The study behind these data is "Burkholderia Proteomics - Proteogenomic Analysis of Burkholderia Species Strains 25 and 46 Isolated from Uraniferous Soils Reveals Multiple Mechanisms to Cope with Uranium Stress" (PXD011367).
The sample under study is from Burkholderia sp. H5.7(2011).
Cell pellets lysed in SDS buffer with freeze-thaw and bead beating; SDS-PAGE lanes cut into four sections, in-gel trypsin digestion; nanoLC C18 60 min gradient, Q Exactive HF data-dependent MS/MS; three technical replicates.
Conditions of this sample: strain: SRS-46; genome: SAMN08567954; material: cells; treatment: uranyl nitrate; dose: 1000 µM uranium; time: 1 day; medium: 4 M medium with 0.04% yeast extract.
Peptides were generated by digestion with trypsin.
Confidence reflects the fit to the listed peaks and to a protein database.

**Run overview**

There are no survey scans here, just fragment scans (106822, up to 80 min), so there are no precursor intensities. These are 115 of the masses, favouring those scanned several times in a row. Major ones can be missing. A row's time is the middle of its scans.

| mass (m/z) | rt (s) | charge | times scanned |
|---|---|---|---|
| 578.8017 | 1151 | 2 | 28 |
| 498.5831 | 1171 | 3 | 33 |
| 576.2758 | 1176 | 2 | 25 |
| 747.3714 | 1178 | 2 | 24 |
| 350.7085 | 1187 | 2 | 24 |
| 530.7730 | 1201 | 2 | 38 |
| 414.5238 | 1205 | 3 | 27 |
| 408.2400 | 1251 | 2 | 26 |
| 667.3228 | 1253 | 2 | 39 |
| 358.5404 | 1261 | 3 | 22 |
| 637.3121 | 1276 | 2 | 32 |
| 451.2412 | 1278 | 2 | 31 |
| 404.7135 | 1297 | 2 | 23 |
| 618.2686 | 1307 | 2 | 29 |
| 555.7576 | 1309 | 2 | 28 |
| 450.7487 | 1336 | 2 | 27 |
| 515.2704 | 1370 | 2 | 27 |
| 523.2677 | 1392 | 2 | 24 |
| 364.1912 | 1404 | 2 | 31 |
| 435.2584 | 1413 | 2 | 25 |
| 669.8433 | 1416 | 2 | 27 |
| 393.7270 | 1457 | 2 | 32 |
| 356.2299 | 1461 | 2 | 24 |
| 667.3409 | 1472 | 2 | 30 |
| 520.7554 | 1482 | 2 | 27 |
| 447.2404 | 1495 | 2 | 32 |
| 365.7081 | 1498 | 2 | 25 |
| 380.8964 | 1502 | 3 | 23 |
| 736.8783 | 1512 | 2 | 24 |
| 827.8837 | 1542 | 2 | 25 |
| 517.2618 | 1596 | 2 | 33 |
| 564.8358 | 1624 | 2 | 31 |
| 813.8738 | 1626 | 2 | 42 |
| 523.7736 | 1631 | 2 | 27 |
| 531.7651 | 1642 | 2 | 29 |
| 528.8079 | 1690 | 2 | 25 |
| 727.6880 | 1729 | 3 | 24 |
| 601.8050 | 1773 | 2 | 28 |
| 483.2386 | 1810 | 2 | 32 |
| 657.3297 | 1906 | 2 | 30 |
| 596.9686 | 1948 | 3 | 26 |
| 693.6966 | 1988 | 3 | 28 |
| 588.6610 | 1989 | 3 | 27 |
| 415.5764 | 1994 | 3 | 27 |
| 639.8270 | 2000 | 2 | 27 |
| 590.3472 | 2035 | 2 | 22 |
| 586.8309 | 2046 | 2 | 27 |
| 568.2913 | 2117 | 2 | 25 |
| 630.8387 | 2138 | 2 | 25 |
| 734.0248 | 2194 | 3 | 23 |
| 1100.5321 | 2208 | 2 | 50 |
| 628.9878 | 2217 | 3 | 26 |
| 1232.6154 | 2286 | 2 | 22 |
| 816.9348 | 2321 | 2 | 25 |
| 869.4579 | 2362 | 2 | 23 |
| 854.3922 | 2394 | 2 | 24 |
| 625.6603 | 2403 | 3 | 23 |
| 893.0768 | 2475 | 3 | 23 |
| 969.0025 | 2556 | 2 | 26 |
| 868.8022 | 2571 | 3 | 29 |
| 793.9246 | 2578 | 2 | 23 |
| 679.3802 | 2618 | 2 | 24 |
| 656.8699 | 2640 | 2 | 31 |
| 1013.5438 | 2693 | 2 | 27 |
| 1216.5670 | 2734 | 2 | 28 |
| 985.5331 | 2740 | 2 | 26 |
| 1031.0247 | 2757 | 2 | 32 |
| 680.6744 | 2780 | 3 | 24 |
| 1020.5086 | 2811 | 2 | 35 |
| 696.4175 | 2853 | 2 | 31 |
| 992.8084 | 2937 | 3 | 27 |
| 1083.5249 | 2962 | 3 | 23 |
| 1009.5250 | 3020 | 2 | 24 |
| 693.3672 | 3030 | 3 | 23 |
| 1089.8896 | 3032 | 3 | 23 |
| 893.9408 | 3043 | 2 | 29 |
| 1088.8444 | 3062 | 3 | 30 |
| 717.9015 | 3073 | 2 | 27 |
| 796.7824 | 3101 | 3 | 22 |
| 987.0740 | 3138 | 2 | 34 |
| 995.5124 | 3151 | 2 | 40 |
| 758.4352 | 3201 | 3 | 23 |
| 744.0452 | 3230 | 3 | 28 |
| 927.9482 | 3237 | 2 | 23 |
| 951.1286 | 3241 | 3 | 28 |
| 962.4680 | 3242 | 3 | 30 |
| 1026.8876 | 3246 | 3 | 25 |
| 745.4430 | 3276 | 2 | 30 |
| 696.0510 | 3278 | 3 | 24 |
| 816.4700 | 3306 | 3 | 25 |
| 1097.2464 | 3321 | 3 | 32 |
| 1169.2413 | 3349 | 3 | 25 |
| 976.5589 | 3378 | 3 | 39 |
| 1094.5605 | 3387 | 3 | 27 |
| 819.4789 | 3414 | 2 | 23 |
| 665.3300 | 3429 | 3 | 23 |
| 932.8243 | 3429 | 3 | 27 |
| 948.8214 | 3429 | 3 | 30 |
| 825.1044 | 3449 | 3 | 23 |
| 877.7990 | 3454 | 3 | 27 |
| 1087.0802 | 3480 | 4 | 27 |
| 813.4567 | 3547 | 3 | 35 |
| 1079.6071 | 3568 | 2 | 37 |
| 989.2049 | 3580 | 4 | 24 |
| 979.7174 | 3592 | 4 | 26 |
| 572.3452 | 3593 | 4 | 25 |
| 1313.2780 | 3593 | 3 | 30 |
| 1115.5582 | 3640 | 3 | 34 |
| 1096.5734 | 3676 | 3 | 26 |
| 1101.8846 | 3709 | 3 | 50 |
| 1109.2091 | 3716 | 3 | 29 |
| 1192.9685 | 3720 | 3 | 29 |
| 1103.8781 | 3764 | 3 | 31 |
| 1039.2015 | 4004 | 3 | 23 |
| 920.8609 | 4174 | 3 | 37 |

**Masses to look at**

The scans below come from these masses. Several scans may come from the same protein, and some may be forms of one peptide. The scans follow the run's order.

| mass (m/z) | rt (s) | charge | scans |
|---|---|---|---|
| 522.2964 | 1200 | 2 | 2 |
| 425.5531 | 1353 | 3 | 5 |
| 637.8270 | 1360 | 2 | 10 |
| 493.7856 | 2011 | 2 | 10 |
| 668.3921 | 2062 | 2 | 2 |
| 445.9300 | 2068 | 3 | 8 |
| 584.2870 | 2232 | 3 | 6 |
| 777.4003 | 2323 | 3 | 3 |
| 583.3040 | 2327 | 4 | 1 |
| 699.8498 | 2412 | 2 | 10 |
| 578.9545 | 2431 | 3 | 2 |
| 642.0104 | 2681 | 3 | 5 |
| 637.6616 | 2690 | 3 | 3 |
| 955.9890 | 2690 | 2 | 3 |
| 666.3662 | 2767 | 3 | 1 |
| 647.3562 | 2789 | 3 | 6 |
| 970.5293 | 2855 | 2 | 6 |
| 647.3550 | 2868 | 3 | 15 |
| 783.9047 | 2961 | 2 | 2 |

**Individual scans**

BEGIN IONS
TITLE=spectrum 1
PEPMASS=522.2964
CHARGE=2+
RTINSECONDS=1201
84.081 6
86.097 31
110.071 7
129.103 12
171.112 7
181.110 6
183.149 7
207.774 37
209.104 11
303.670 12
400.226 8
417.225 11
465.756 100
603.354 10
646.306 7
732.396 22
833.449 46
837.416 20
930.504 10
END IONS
Interpreted peaks: y5+ at 603.354; y6+ +E at 732.396; y7+ +T at 833.449; y7++ at 417.225; y8+ +P at 930.504; y8++ at 465.756; a2+ at 183.149; K-NH3 immonium at 84.081; L/I immonium at 86.097
Possible sequences:
* IPTEAQKTR, probability 85%
Source protein: DNA-directed RNA polymerase subunit beta' (rpoC, A0A2S8I1R0, Burkholderia cepacia)

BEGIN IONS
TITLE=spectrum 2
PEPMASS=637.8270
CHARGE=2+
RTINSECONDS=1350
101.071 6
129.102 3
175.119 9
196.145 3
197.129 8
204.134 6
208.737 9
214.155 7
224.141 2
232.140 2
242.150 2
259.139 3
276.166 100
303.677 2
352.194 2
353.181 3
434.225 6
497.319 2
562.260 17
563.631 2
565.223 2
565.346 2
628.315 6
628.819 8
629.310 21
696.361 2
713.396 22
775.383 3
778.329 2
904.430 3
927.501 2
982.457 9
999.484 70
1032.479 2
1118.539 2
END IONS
Interpreted peaks: y1+ +R at 175.119; y2+ +T at 276.166; y5+ +NGD at 562.260; y7+ +TD at 778.329; y10+ +VQI at 1118.539; b4+ at 497.319; b6+ +TD at 713.396; b9+ +NGD at 999.484; y2-NH3+ at 259.139; b6-NH3+ at 696.361; b8-NH3++ at 434.225; b9-NH3+ at 982.457; prec-H2O++ at 628.819; prec-NH3++ at 629.310; int QI-CO at 214.155; int QI at 242.150; Q immonium at 101.071
Possible sequences:
* RVQITDNGDTR, probability 99%
Source protein: DNA-directed RNA polymerase subunit beta' (rpoC, A0A2S8I1R0, Burkholderia cepacia)

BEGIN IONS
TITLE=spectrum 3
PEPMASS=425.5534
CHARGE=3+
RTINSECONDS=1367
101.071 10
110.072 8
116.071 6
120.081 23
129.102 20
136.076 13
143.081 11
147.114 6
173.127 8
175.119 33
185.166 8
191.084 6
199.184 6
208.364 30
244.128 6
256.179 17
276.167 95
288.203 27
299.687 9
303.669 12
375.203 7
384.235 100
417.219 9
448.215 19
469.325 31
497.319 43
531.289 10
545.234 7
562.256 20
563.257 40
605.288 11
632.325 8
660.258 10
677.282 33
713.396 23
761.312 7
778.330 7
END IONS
The same neutral mass as scan 2, at another charge and at about the same time. Recurring here: that scan's b4+, b6+, y1+, y2+, y5+ and y7+.
Interpreted peaks: y1+ +R at 175.119; y2+ +T at 276.167; y4+ +GD at 448.215; y5+ +N at 562.256; y6+ +D at 677.282; y7+ +T at 778.330; b2+ +RV at 256.179; b3+ +Q at 384.235; b4+ +I at 497.319; b5++ +T at 299.687; b6+ +D at 713.396; y5-NH3+ at 545.234; y6-NH3+ at 660.258; y7-NH3+ at 761.312; b2-NH3++ at 120.081; a4+ at 469.325; Q immonium at 101.071
Possible sequences:
* RVQITDNGDTR, probability 99%
Source protein: DNA-directed RNA polymerase subunit beta' (rpoC, A0A2S8I1R0, Burkholderia cepacia)

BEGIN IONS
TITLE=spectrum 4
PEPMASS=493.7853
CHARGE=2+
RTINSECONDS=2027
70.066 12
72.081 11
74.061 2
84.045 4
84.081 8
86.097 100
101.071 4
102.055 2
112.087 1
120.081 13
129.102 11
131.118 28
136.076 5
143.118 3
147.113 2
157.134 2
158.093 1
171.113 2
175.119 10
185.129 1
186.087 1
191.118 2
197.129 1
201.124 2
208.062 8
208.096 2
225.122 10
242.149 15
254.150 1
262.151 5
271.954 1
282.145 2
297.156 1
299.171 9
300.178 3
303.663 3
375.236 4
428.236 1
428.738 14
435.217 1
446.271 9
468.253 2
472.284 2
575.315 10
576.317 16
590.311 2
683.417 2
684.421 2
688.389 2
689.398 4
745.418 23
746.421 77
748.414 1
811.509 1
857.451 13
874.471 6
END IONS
Interpreted peaks: y1+ +R at 175.119; y2+ +S at 262.151; y3+ +L at 375.236; y4+ +A at 446.271; y5+ +E at 575.315; y7+ +GI at 745.418; b2+ +LQ at 242.149; b3+ +G at 299.171; y1-NH3+ at 158.093; y8-H2O++ at 428.236; b2-NH3+ at 225.122; b3-NH3+ at 282.145; int GI-CO at 143.118; int AL-CO at 157.134; int GI at 171.113; int AL at 185.129; int QG at 186.087; int LS at 201.124; E-H2O immonium at 84.045; L/I immonium at 86.097; Q immonium at 101.071; E immonium at 102.055; R-NH3 immonium at 112.087
Possible sequences:
* LQGIEALSR, probability 99%
Source protein: DNA-directed RNA polymerase subunit beta' (rpoC, A0A2S8I1R0, Burkholderia cepacia)

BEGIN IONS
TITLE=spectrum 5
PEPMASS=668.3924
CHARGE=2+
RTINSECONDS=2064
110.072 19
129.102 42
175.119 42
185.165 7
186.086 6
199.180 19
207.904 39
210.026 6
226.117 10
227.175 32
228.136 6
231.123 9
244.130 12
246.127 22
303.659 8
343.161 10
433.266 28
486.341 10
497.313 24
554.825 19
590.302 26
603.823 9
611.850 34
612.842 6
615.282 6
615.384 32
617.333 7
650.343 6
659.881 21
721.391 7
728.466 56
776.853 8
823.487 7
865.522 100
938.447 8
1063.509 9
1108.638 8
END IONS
Interpreted peaks: y1+ +R at 175.119; y4+ +VIV at 486.341; y5+ +E at 615.384; y6+ +I at 728.466; y7+ +H at 865.522; y7++ at 433.266; y8++ +K at 497.313; y9+ +D at 1108.638; y9++ at 554.825; y10++ +N at 611.850; b2+ +IN at 228.136; b3+ +D at 343.161; b6+ +KHI at 721.391; b5-H2O+ at 590.302; prec-NH3++ at 659.881; int DK at 244.130; H immonium at 110.072
Possible sequences:
* INDKHIEVIVR, probability 99%
Source protein: DNA-directed RNA polymerase subunit beta' (rpoC, A0A2S8I1R0, Burkholderia cepacia)

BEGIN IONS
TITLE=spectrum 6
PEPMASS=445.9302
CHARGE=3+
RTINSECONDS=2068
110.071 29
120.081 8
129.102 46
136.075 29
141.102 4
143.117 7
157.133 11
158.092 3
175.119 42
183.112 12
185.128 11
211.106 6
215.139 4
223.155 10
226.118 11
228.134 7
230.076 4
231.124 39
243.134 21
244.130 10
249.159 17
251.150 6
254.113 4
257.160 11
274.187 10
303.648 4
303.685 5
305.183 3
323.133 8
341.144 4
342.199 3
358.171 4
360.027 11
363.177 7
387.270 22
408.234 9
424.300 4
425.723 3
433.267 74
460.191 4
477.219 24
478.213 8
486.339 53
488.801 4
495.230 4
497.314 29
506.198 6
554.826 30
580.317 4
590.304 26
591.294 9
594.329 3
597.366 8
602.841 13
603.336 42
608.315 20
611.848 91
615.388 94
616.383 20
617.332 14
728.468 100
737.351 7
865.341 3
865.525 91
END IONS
The same neutral mass as scan 5, in a different charge state and at about the same time. Recurring here: scan 5's y4+, y5+, y6+, y7+, y7++, y8++, y9++ and y10++.
Interpreted peaks: y1+ +R at 175.119; y2+ +V at 274.187; y3+ +I at 387.270; y4+ +V at 486.339; y5+ +E at 615.388; y6+ +I at 728.468; y7+ +H at 865.525; y7++ at 433.267; y8++ +K at 497.314; y9++ +D at 554.826; y10++ +N at 611.848; y10+++ at 408.234; b2+ +IN at 228.134; b5+ +DKH at 608.315; b7++ +IE at 425.723; y1-NH3+ at 158.092; y2-NH3+ at 257.160; y5-H2O+ at 597.366; y8-NH3++ at 488.801; y10-H2O++ at 602.841; y10-NH3++ at 603.336; b2-NH3+ at 211.106; b5-H2O+ at 590.304; b5-NH3+ at 591.294; a5+ at 580.317; int IE-CO at 215.139; int HI-CO at 223.155; int ND at 230.076; int IE at 243.134; int DK at 244.130; int HI at 251.150; int IEV at 342.199; int NDK at 358.171; int NDKH at 495.230; H immonium at 110.071
Possible sequences:
* INDKHIEVIVR, probability 99%
Source protein: DNA-directed RNA polymerase subunit beta' (rpoC, A0A2S8I1R0, Burkholderia cepacia)

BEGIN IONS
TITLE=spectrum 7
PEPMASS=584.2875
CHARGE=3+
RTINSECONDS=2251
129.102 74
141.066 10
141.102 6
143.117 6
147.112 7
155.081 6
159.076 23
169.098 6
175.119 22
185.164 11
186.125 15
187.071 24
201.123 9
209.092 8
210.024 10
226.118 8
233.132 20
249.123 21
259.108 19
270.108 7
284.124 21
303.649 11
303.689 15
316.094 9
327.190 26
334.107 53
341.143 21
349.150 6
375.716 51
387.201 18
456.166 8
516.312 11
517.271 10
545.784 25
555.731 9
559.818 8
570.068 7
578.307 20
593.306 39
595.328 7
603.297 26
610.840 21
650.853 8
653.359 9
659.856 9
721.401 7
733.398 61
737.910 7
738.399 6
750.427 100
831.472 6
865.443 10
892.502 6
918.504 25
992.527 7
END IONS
Interpreted peaks: y1+ +R at 175.119; y4+ +DIL at 516.312; y5++ +H at 327.190; y6+ +P at 750.427; y6++ at 375.716; y7+ +D at 865.443; y9++ +PA at 517.271; y10++ +G at 545.784; y11++ +D at 603.297; b2+ +GE at 187.071; b3+ +M[+15.9949] at 334.107; y6-NH3+ at 733.398; b3-CH4SO+ at 270.108; b3-H2O+ at 316.094; a2+ at 159.076; int PA-CO at 141.102; int GP at 155.081; int PA at 169.098; int GPA at 226.118; int PAD at 284.124; int DGPA at 341.143
Possible sequences:
* GEM[+15.9949]IVDGPADPHDILR, probability 99%
Source protein: DNA-directed RNA polymerase subunit beta' (rpoC, A0A2S8I1R0, Burkholderia cepacia)

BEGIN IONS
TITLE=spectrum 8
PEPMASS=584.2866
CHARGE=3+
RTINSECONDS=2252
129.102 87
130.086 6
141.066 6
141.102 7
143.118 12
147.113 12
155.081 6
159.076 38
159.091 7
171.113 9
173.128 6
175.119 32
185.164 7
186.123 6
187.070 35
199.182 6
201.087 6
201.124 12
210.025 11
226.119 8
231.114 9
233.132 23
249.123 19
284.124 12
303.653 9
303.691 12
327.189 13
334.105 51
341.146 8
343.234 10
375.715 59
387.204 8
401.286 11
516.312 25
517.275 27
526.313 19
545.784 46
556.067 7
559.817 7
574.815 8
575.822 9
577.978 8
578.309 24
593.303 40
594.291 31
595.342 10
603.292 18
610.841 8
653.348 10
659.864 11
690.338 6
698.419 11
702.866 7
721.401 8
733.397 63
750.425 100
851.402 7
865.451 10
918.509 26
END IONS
The same precursor as scan 7 and at about the same time. Recurring here: scan 7's y4+, y5++, y6+, y6++, y7+, y9++, y10++ and y11++.
Interpreted peaks: y1+ +R at 175.119; y3+ +IL at 401.286; y4+ +D at 516.312; y5++ +H at 327.189; y6+ +P at 750.425; y6++ at 375.715; y7+ +D at 865.451; y9++ +PA at 517.275; y10++ +G at 545.784; y11++ +D at 603.292; b2+ +GE at 187.070; b3+ +M[+15.9949] at 334.105; y6-NH3+ at 733.397; y11-H2O++ at 594.291; a2+ at 159.076; int GP at 155.081; int GPA at 226.119; int PAD at 284.124; int DGPA at 341.146
Possible sequences:
* GEM[+15.9949]IVDGPADPHDILR, probability 99%
Source protein: DNA-directed RNA polymerase subunit beta' (rpoC, A0A2S8I1R0, Burkholderia cepacia)

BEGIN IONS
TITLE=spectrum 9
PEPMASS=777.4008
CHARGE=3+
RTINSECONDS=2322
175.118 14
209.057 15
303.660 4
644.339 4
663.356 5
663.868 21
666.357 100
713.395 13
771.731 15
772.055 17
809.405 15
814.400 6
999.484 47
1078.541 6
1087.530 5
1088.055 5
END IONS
Compared with scan 2, the neutral mass is about 1055.54 Da heavier. Recurring here: that scan's b6+, b9+ and y1+.
Interpreted peaks: y1+ +R at 175.118; y7+ at 814.400; y11++ at 666.357; y14++ +NGD at 809.405; y19++ at 1087.530; b6+ at 713.395; b9+ +NGD at 999.484; b19++ at 1078.541; prec-NH3+++ at 771.731
Possible sequences:
* RVQITDNGDTRFIPGEQVER, probability 90%
Source protein: DNA-directed RNA polymerase subunit beta' (rpoC, A0A2S8I1R0, Burkholderia cepacia)

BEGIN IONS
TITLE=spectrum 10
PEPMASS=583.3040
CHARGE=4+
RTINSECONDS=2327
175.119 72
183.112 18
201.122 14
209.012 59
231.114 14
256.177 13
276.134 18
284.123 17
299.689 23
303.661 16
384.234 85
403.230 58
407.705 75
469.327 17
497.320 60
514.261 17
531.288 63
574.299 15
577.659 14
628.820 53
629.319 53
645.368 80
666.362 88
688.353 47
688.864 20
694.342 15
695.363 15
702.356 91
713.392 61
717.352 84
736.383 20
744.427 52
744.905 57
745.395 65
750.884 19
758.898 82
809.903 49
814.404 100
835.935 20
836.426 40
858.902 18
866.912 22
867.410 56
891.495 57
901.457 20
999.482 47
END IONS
Same neutral mass as scan 9, at another charge and at about the same time. Recurring here: that scan's b6+, b9+, y1+, y7+ and y11++.
Interpreted peaks: y1+ +R at 175.119; y3+ +VE at 403.230; y4+ +Q at 531.288; y6+ +GE at 717.352; y7+ +P at 814.404; y7++ at 407.705; y11++ at 666.362; y15++ at 866.912; b2+ +RV at 256.177; b3+ +Q at 384.234; b4+ +I at 497.320; b5++ +T at 299.689; b6+ +D at 713.392; b9+ +NGD at 999.482; b11++ +TR at 628.820; b12++ +F at 702.356; b13++ +I at 758.898; b15++ +PG at 835.935; y4-NH3+ at 514.261; a4+ at 469.327; int PGE at 284.123; b11++ isotope at 629.319
Possible sequences:
* RVQITDNGDTRFIPGEQVER, probability 99%
Source protein: DNA-directed RNA polymerase subunit beta' (rpoC, A0A2S8I1R0, Burkholderia cepacia)

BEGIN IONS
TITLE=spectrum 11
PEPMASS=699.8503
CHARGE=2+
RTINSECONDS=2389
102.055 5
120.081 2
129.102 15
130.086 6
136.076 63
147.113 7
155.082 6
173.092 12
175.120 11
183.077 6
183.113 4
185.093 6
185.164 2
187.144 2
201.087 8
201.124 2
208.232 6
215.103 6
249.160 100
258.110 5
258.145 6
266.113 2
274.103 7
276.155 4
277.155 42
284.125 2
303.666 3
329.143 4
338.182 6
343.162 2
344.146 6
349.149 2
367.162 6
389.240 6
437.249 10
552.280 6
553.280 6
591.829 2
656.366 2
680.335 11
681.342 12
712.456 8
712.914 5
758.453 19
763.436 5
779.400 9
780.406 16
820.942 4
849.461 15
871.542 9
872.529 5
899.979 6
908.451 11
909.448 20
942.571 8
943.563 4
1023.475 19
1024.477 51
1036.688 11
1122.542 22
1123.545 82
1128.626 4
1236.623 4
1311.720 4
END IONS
Interpreted peaks: y1+ +R at 175.120; y2+ +Y at 338.182; y3+ +V at 437.249; y4+ +D at 552.280; y5+ +Q at 680.335; y6+ +V at 779.400; y7+ +E at 908.451; y8+ +D at 1023.475; y9+ +V at 1122.542; b2+ +YI at 277.155; a2+ at 249.160; int VD at 215.103; int VQD at 343.162; int VDE at 344.146; E immonium at 102.055; Y immonium at 136.076
Possible sequences:
* YIVDEVQDVYR, probability 99%
Source protein: DNA-directed RNA polymerase subunit beta' (rpoC, A0A2S8I1R0, Burkholderia cepacia)

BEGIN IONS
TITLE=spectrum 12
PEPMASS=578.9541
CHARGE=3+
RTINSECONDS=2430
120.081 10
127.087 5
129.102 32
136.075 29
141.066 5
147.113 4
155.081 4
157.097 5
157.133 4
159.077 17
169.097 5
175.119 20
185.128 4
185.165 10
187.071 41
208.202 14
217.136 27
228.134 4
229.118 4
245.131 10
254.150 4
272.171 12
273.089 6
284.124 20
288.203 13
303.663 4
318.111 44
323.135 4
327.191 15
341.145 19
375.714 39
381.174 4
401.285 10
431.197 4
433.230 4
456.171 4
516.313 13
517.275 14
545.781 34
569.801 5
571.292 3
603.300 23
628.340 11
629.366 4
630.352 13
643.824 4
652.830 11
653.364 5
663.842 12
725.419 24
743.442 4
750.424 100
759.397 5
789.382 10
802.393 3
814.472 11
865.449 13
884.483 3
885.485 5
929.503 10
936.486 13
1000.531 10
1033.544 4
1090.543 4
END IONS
Against scan 8, the neutral mass is about 16.00 Da lighter. The peaks in common include that scan's y4+, y5++, y6+, y6++, y7+, y9++, y10++ and y11++. Moved by the same mass: scan 8's b3+ to 318.111.
Interpreted peaks: y1+ +R at 175.119; y2+ +L at 288.203; y3+ +I at 401.285; y4+ +D at 516.313; y5+ +H at 653.364; y5++ at 327.191; y6+ +P at 750.424; y6++ at 375.714; y7+ +D at 865.449; y7++ at 433.230; y8+ +A at 936.486; y9+ +P at 1033.544; y9++ at 517.275; y10++ +G at 545.781; y11++ +D at 603.300; y12++ +V at 652.830; b2+ +GE at 187.071; b3+ +M at 318.111; b4+ +I at 431.197; y12-H2O++ at 643.824; a2+ at 159.077; int GP-CO at 127.087; int GP at 155.081; int PA at 169.097; int MI-CO at 217.136; int DI at 229.118; int MI at 245.131; int PAD at 284.124; int DGPA at 341.145; int PADP at 381.174
Possible sequences:
* GEMIVDGPADPHDILR, probability 99%
Source protein: DNA-directed RNA polymerase subunit beta' (rpoC, A0A2S8I1R0, Burkholderia cepacia)

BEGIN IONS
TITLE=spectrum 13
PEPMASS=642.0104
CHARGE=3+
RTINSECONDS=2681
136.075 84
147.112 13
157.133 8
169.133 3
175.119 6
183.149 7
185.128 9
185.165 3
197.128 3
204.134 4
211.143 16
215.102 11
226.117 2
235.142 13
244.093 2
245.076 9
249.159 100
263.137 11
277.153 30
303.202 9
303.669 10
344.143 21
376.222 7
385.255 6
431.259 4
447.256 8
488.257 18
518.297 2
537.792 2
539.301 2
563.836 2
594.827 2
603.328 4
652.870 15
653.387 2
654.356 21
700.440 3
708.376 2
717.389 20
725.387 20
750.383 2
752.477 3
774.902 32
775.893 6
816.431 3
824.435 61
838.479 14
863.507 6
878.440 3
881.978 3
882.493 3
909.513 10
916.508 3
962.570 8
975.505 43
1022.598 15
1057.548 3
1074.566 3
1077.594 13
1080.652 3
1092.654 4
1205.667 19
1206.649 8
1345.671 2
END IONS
Compared with scan 11, the neutral mass is about 525.32 Da heavier. Recurring here: that scan's b2+. Shifted by that mass: that scan's y1+ to 700.440 (y6+ here), y2+ to 863.507 (y7+ here), y3+ to 962.570 (y8+ here), y4+ to 1077.594 (y9+ here), y5+ to 1205.667 (y10+ here).
Interpreted peaks: y1+ +K at 147.112; y3+ +GV at 303.202; y4+ +Q at 431.259; y6+ +RL at 700.440; y7+ +Y at 863.507; y8+ +V at 962.570; y9+ +D at 1077.594; y9++ at 539.301; y10+ +Q at 1205.667; y10++ at 603.328; y11++ +V at 652.870; y12++ +E at 717.389; y13++ +D at 774.902; y14++ +V at 824.435; b2+ +YI at 277.153; b3+ +V at 376.222; y10-NH3++ at 594.827; y12-H2O++ at 708.376; a2+ at 249.159; int VD at 215.102; int VY-CO at 235.142; int QD at 244.093; int DE at 245.076; int VY at 263.137; int VDE at 344.143; Y immonium at 136.075
Possible sequences:
* YIVDEVQDVYRLQGVK, probability 99%
Source protein: DNA-directed RNA polymerase subunit beta' (rpoC, A0A2S8I1R0, Burkholderia cepacia)

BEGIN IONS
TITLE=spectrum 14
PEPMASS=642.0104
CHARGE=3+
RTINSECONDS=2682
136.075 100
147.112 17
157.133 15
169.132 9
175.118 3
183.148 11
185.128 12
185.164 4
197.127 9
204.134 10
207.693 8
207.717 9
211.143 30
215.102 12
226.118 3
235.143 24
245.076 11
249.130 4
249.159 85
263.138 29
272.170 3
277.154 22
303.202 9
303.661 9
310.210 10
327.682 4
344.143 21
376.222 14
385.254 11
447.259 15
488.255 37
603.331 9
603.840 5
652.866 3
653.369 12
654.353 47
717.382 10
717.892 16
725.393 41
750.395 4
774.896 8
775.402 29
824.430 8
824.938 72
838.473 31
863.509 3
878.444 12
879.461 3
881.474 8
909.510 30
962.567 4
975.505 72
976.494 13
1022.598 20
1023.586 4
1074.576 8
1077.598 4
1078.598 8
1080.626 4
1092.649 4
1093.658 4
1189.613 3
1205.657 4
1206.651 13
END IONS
Same precursor as scan 13 and at about the same time. Shared peaks include scan 13's y8+, y9+, y10+, y10++, y11++, y12++, y13++ and y14++.
Interpreted peaks: y1+ +K at 147.112; y3+ +GV at 303.202; y7+ at 863.509; y8+ +V at 962.567; y9+ +D at 1077.598; y10+ +Q at 1205.657; y10++ at 603.331; y11++ +V at 652.866; y12++ +E at 717.382; y13++ +D at 774.896; y14++ +V at 824.430; b2+ +YI at 277.154; b3+ +V at 376.222; a2+ at 249.159; int VDE at 344.143; Y immonium at 136.075
Possible sequences:
* YIVDEVQDVYRLQGVK, probability 99%
Source protein: DNA-directed RNA polymerase subunit beta' (rpoC, A0A2S8I1R0, Burkholderia cepacia)

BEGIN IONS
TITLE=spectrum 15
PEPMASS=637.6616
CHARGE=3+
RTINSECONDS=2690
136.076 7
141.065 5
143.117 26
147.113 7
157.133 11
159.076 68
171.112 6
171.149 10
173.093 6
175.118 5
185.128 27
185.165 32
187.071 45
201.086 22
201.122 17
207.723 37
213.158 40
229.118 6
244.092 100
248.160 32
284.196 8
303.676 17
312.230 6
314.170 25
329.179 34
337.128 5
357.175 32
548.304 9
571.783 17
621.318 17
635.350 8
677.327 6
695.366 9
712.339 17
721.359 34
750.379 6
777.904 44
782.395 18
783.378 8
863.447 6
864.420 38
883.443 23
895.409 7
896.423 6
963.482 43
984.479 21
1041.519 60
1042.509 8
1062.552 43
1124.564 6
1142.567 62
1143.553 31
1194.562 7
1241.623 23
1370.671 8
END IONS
Interpreted peaks: y1+ +K at 147.113; y2+ +T at 248.160; y5+ +GKD at 548.304; y6+ +F at 695.366; y7+ +S at 782.395; y8+ +T at 883.443; y10+ +GT at 1041.519; y11+ +T at 1142.567; y11++ at 571.783; y12+ +V at 1241.623; y12++ at 621.318; y13+ +E at 1370.671; y14++ +A at 721.359; y15++ +L at 777.904; b2+ +DA at 187.071; b3+ +G at 244.092; b4+ +I at 357.175; y3-H2O++ at 173.093; y11-H2O+ at 1124.564; y13-NH3++ at 677.327; a2+ at 159.076; a4+ at 329.179; int GI-CO at 143.117; int LA-CO at 157.133; int GI at 171.112; int LA at 185.128; int AE at 201.086; int VT at 201.122; int EV at 229.118; int GIL at 284.196; int LAE at 314.170
Possible sequences:
* DAGILAEVTGTTSFGKDTK, probability 99%
Source protein: DNA-directed RNA polymerase subunit beta' (rpoC, A0A2S8I1R0, Burkholderia cepacia)

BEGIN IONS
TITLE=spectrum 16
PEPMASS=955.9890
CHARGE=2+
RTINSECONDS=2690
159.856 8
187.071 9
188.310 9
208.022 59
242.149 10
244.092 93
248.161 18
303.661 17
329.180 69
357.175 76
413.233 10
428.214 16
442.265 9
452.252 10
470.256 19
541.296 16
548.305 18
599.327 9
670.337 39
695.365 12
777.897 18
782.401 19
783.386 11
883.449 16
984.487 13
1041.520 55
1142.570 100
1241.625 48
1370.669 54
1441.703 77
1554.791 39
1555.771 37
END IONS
Same neutral mass as scan 15, in a different charge state and at about the same time. Shared peaks include that scan's y6+, y7+, y8+, y10+, y11+, y12+, y13+ and y15++.
Interpreted peaks: y2+ +TK at 248.161; y5+ +GKD at 548.305; y6+ +F at 695.365; y7+ +S at 782.401; y8+ +T at 883.449; y9+ +T at 984.487; y10+ +G at 1041.520; y11+ +T at 1142.570; y12+ +V at 1241.625; y13+ +E at 1370.669; y14+ +A at 1441.703; y15+ +L at 1554.791; y15++ at 777.897; b2+ +DA at 187.071; b3+ +G at 244.092; b4+ +I at 357.175; b5+ +L at 470.256; b6+ +A at 541.296; b7+ +E at 670.337; b5-H2O+ at 452.252; a4+ at 329.180; a5+ at 442.265; int AGI at 242.149
Possible sequences:
* DAGILAEVTGTTSFGKDTK, probability 99%
Source protein: DNA-directed RNA polymerase subunit beta' (rpoC, A0A2S8I1R0, Burkholderia cepacia)

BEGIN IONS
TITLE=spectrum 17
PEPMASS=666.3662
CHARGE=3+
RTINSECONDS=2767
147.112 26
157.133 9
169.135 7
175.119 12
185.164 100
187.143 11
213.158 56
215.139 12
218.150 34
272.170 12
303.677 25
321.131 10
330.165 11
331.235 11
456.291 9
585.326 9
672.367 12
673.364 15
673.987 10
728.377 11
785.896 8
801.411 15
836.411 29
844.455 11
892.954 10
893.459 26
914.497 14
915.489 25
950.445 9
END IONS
Interpreted peaks: y1+ +K at 147.112; y2+ +A at 218.150; y3+ +I at 331.235; y7+ at 914.497; y12++ at 728.377; y13++ +D at 785.896; y14++ +T at 836.411; y15++ +I at 892.954; b2+ +LV at 213.158; a2+ at 185.164; int IT-CO at 187.143; int IT at 215.139; int ITD at 330.165
Possible sequences:
* LVITDLEGNQH[+57.0215]EFLIAK, probability 45%
* LVITDLEGNQHE[+57.0215]FLIAK, probability 25%
The site of the modification is ambiguous.
Source protein: DNA-directed RNA polymerase subunit beta' (rpoC, A0A2S8I1R0, Burkholderia cepacia), if the peptide is right

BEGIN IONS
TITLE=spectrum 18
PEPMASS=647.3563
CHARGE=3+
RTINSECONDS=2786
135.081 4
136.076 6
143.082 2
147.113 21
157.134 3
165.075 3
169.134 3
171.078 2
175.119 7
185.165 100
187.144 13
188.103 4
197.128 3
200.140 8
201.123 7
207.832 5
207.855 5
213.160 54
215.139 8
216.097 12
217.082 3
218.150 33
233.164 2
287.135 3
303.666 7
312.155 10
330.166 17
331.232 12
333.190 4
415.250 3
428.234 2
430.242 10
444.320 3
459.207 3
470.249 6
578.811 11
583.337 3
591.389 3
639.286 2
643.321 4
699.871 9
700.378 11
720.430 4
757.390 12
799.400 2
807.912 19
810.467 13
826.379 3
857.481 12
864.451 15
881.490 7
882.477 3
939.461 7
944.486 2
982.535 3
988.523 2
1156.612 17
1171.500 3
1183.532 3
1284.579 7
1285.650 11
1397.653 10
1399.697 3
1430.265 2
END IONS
Interpreted peaks: y1+ +K at 147.113; y2+ +A at 218.150; y3+ +I at 331.232; y4+ +L at 444.320; y5+ +F at 591.389; y6+ +E at 720.430; y7+ +H at 857.481; y10+ +GNQ at 1156.612; y10++ at 578.811; y11+ +E at 1285.650; y11++ at 643.321; y12++ +L at 699.871; y13++ +D at 757.390; y14++ +T at 807.912; y15++ +I at 864.451; b2+ +LV at 213.160; y2-H2O+ at 200.140; y2-NH3+ at 201.123; y14-NH3++ at 799.400; a2+ at 185.165; int IT-CO at 187.144; int IT-H2O at 197.128; int IT at 215.139; int TD at 217.082; int ITD-H2O at 312.155; int ITD at 330.166; int TDLE at 459.207; y12++ isotope at 700.378
Possible sequences:
* LVITDLEGNQHEFLIAK, probability 99%
Source protein: DNA-directed RNA polymerase subunit beta' (rpoC, A0A2S8I1R0, Burkholderia cepacia)

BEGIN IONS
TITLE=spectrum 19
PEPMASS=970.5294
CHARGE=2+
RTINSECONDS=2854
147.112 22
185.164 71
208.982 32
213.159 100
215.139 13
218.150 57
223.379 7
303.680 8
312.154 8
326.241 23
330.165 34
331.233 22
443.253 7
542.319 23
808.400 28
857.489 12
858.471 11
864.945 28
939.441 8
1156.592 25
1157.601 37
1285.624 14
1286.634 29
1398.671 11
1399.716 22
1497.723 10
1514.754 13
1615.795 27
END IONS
Same neutral mass as scan 18, in a different charge state. The peaks in common include scan 18's b2+, y1+, y2+, y3+, y7+ and y10+.
Interpreted peaks: y1+ +K at 147.112; y2+ +A at 218.150; y3+ +I at 331.233; y7+ at 857.489; y10+ +GNQ at 1156.592; b2+ +LV at 213.159; b3+ +I at 326.241; b5+ +TD at 542.319; a2+ at 185.164; int IT at 215.139; int ITD-H2O at 312.154; int ITD at 330.165
Possible sequences:
* LVITDLEGNQHEFLIAK, probability 99%
Source protein: DNA-directed RNA polymerase subunit beta' (rpoC, A0A2S8I1R0, Burkholderia cepacia)

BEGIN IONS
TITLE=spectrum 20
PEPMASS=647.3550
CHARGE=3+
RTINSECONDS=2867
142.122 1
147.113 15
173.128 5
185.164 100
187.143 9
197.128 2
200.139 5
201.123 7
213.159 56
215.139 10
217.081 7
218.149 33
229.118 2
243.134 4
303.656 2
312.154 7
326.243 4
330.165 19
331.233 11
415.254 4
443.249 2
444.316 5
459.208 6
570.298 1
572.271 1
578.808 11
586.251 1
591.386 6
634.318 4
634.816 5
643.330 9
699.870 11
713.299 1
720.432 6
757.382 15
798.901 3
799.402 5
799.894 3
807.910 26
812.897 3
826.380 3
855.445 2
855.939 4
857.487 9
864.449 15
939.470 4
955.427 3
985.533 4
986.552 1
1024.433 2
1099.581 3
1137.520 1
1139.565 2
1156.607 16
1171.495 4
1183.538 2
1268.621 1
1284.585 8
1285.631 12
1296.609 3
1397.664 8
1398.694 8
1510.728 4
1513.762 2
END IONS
The same neutral mass as scan 19, at another charge and at about the same time. Recurring here: that scan's b2+, b3+, y1+, y2+, y3+, y7+ and y10+.
Interpreted peaks: y1+ +K at 147.113; y2+ +A at 218.149; y3+ +I at 331.233; y4+ +L at 444.316; y5+ +F at 591.386; y6+ +E at 720.432; y7+ +H at 857.487; y9+ +NQ at 1099.581; y10+ +G at 1156.607; y10++ at 578.808; y11++ +E at 643.330; y12++ +L at 699.870; y13+ +D at 1513.762; y13++ at 757.382; y14++ +T at 807.910; y15++ +I at 864.449; b2+ +LV at 213.159; b3+ +I at 326.243; y2-H2O+ at 200.139; y2-NH3+ at 201.123; y10-NH3++ at 570.298; y11-NH3+ at 1268.621; y11-H2O++ at 634.318; y11-NH3++ at 634.816; y14-H2O++ at 798.901; y14-NH3++ at 799.402; y15-H2O++ at 855.445; y15-NH3++ at 855.939; a2+ at 185.164; int IT-CO at 187.143; int IT-H2O at 197.128; int IT at 215.139; int TD at 217.081; int DL at 229.118; int LE at 243.134; int ITD-H2O at 312.154; int ITD at 330.165; int ITDL at 443.249; int TDLE at 459.208
Possible sequences:
* LVITDLEGNQHEFLIAK, probability 99%
Source protein: DNA-directed RNA polymerase subunit beta' (rpoC, A0A2S8I1R0, Burkholderia cepacia)

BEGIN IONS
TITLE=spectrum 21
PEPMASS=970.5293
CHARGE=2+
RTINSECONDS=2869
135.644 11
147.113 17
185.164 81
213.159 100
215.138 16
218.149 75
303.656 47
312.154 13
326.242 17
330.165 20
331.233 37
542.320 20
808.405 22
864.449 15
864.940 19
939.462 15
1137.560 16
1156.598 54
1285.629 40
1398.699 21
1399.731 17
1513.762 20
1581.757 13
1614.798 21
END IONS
The same precursor as scan 19 and at about the same time. Shared peaks include scan 19's b2+, b3+, b5+, y1+, y2+, y3+ and y10+.
Interpreted peaks: y1+ +K at 147.113; y2+ +A at 218.149; y3+ +I at 331.233; y10+ at 1156.598; y13+ +DLE at 1513.762; y14+ +T at 1614.798; y15++ +I at 864.449; b2+ +LV at 213.159; b3+ +I at 326.242; b5+ +TD at 542.320; a2+ at 185.164; int IT at 215.138; int ITD-H2O at 312.154; int ITD at 330.165
Possible sequences:
* LVITDLEGNQHEFLIAK, probability 99%
Source protein: DNA-directed RNA polymerase subunit beta' (rpoC, A0A2S8I1R0, Burkholderia cepacia)

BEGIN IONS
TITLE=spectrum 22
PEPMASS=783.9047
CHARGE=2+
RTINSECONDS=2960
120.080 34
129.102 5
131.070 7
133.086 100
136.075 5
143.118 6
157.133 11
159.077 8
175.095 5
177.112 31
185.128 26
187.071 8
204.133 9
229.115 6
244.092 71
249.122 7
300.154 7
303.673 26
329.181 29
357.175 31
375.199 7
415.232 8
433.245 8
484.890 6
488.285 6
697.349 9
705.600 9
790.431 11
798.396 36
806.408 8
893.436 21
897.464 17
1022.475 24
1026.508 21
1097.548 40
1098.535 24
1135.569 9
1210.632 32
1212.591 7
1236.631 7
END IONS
Against scan 15, the neutral mass is about 344.17 Da lighter. The peaks in common include scan 15's b2+, b3+ and b4+. Shifted by that mass: scan 15's y5+ to 204.133 (y2+ here), y10+ to 697.349 (y7+ here), y11+ to 798.396 (y8+ here), y12+ to 897.464 (y9+ here), y13+ to 1026.508 (y10+ here).
Interpreted peaks: y2+ +GK at 204.133; y7+ at 697.349; y8+ +T at 798.396; y9+ +V at 897.464; y10+ +E at 1026.508; y11+ +A at 1097.548; y12+ +L at 1210.632; b2+ +DA at 187.071; b3+ +G at 244.092; b4+ +I at 357.175; y1-H2O+ at 129.102; a2+ at 159.077; a4+ at 329.181; int EV at 229.115; int AEV at 300.154; F immonium at 120.080
Possible sequences:
* DAGILAEVTGTTSFGK, probability 99%
Source protein: DNA-directed RNA polymerase subunit beta' (rpoC, A0A2S8I1R0, Burkholderia cepacia)
Likely also present: AIFTLESGFNIGNGK (2+), giving b2+ at 185.128; y4+ at 375.199; b4+ at 433.245; y5+ at 488.285; y8+ at 806.408; y11+ at 1135.569

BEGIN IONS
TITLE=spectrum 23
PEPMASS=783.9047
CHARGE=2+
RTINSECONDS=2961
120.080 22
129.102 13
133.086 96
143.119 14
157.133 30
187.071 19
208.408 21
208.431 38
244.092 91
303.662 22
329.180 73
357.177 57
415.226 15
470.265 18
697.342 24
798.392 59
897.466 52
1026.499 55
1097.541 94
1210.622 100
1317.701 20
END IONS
Same precursor as scan 22 and at about the same time. Shared peaks include scan 22's b3+, b4+, y7+, y8+, y9+, y10+, y11+ and y12+.
Interpreted peaks: y7+ at 697.342; y8+ +T at 798.392; y9+ +V at 897.466; y10+ +E at 1026.499; y11+ +A at 1097.541; y12+ +L at 1210.622; b2+ +DA at 187.071; b3+ +G at 244.092; b4+ +I at 357.177; b5+ +L at 470.265; y1-H2O+ at 129.102; a4+ at 329.180; F immonium at 120.080
Possible sequences:
* DAGILAEVTGTTSFGK, probability 99%
Source protein: DNA-directed RNA polymerase subunit beta' (rpoC, A0A2S8I1R0, Burkholderia cepacia)

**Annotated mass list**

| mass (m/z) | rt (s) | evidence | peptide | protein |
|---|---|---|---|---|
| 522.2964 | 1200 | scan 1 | IPTEAQKTR | rpoC |
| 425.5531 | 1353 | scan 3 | RVQITDNGDTR | rpoC |
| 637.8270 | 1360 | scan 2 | RVQITDNGDTR | rpoC |
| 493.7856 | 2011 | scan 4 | LQGIEALSR | rpoC |
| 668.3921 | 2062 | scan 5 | INDKHIEVIVR | rpoC |
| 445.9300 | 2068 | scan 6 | INDKHIEVIVR | rpoC |
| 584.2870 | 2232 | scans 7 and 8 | GEM[+15.9949]IVDGPADPHDILR | rpoC |
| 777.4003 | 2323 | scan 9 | RVQITDNGDTRFIPGEQVER | rpoC |
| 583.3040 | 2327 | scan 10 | RVQITDNGDTRFIPGEQVER | rpoC |
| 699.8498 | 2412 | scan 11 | YIVDEVQDVYR | rpoC |
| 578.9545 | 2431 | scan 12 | GEMIVDGPADPHDILR | rpoC |
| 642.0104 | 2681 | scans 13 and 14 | YIVDEVQDVYRLQGVK | rpoC |
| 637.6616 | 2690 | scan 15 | DAGILAEVTGTTSFGKDTK | rpoC |
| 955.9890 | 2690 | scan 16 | DAGILAEVTGTTSFGKDTK | rpoC |
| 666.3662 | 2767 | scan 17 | LVITDLEGNQH[+57.0215]EFLIAK (only a guess) | rpoC, if the peptide is right |
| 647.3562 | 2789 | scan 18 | LVITDLEGNQHEFLIAK | rpoC |
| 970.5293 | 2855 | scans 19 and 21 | LVITDLEGNQHEFLIAK | rpoC |
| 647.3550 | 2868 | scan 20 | LVITDLEGNQHEFLIAK | rpoC |
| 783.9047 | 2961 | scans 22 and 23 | DAGILAEVTGTTSFGK | rpoC |

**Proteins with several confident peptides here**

- Scans 1, 2, 3, 4, 5, 6, 7, 8, 9, 10, 11, 12, 13, 14, 15, 16, 18, 19, 20, 21, 22 and 23: 11 peptides of DNA-directed RNA polymerase subunit beta' (rpoC, A0A2S8I1R0, Burkholderia cepacia). These scans cover residues 1131-1139, 1159-1177, 1182-1198, 1213-1264 and 1269-1288 of its 1415 residues. Scan 17 may belong here too.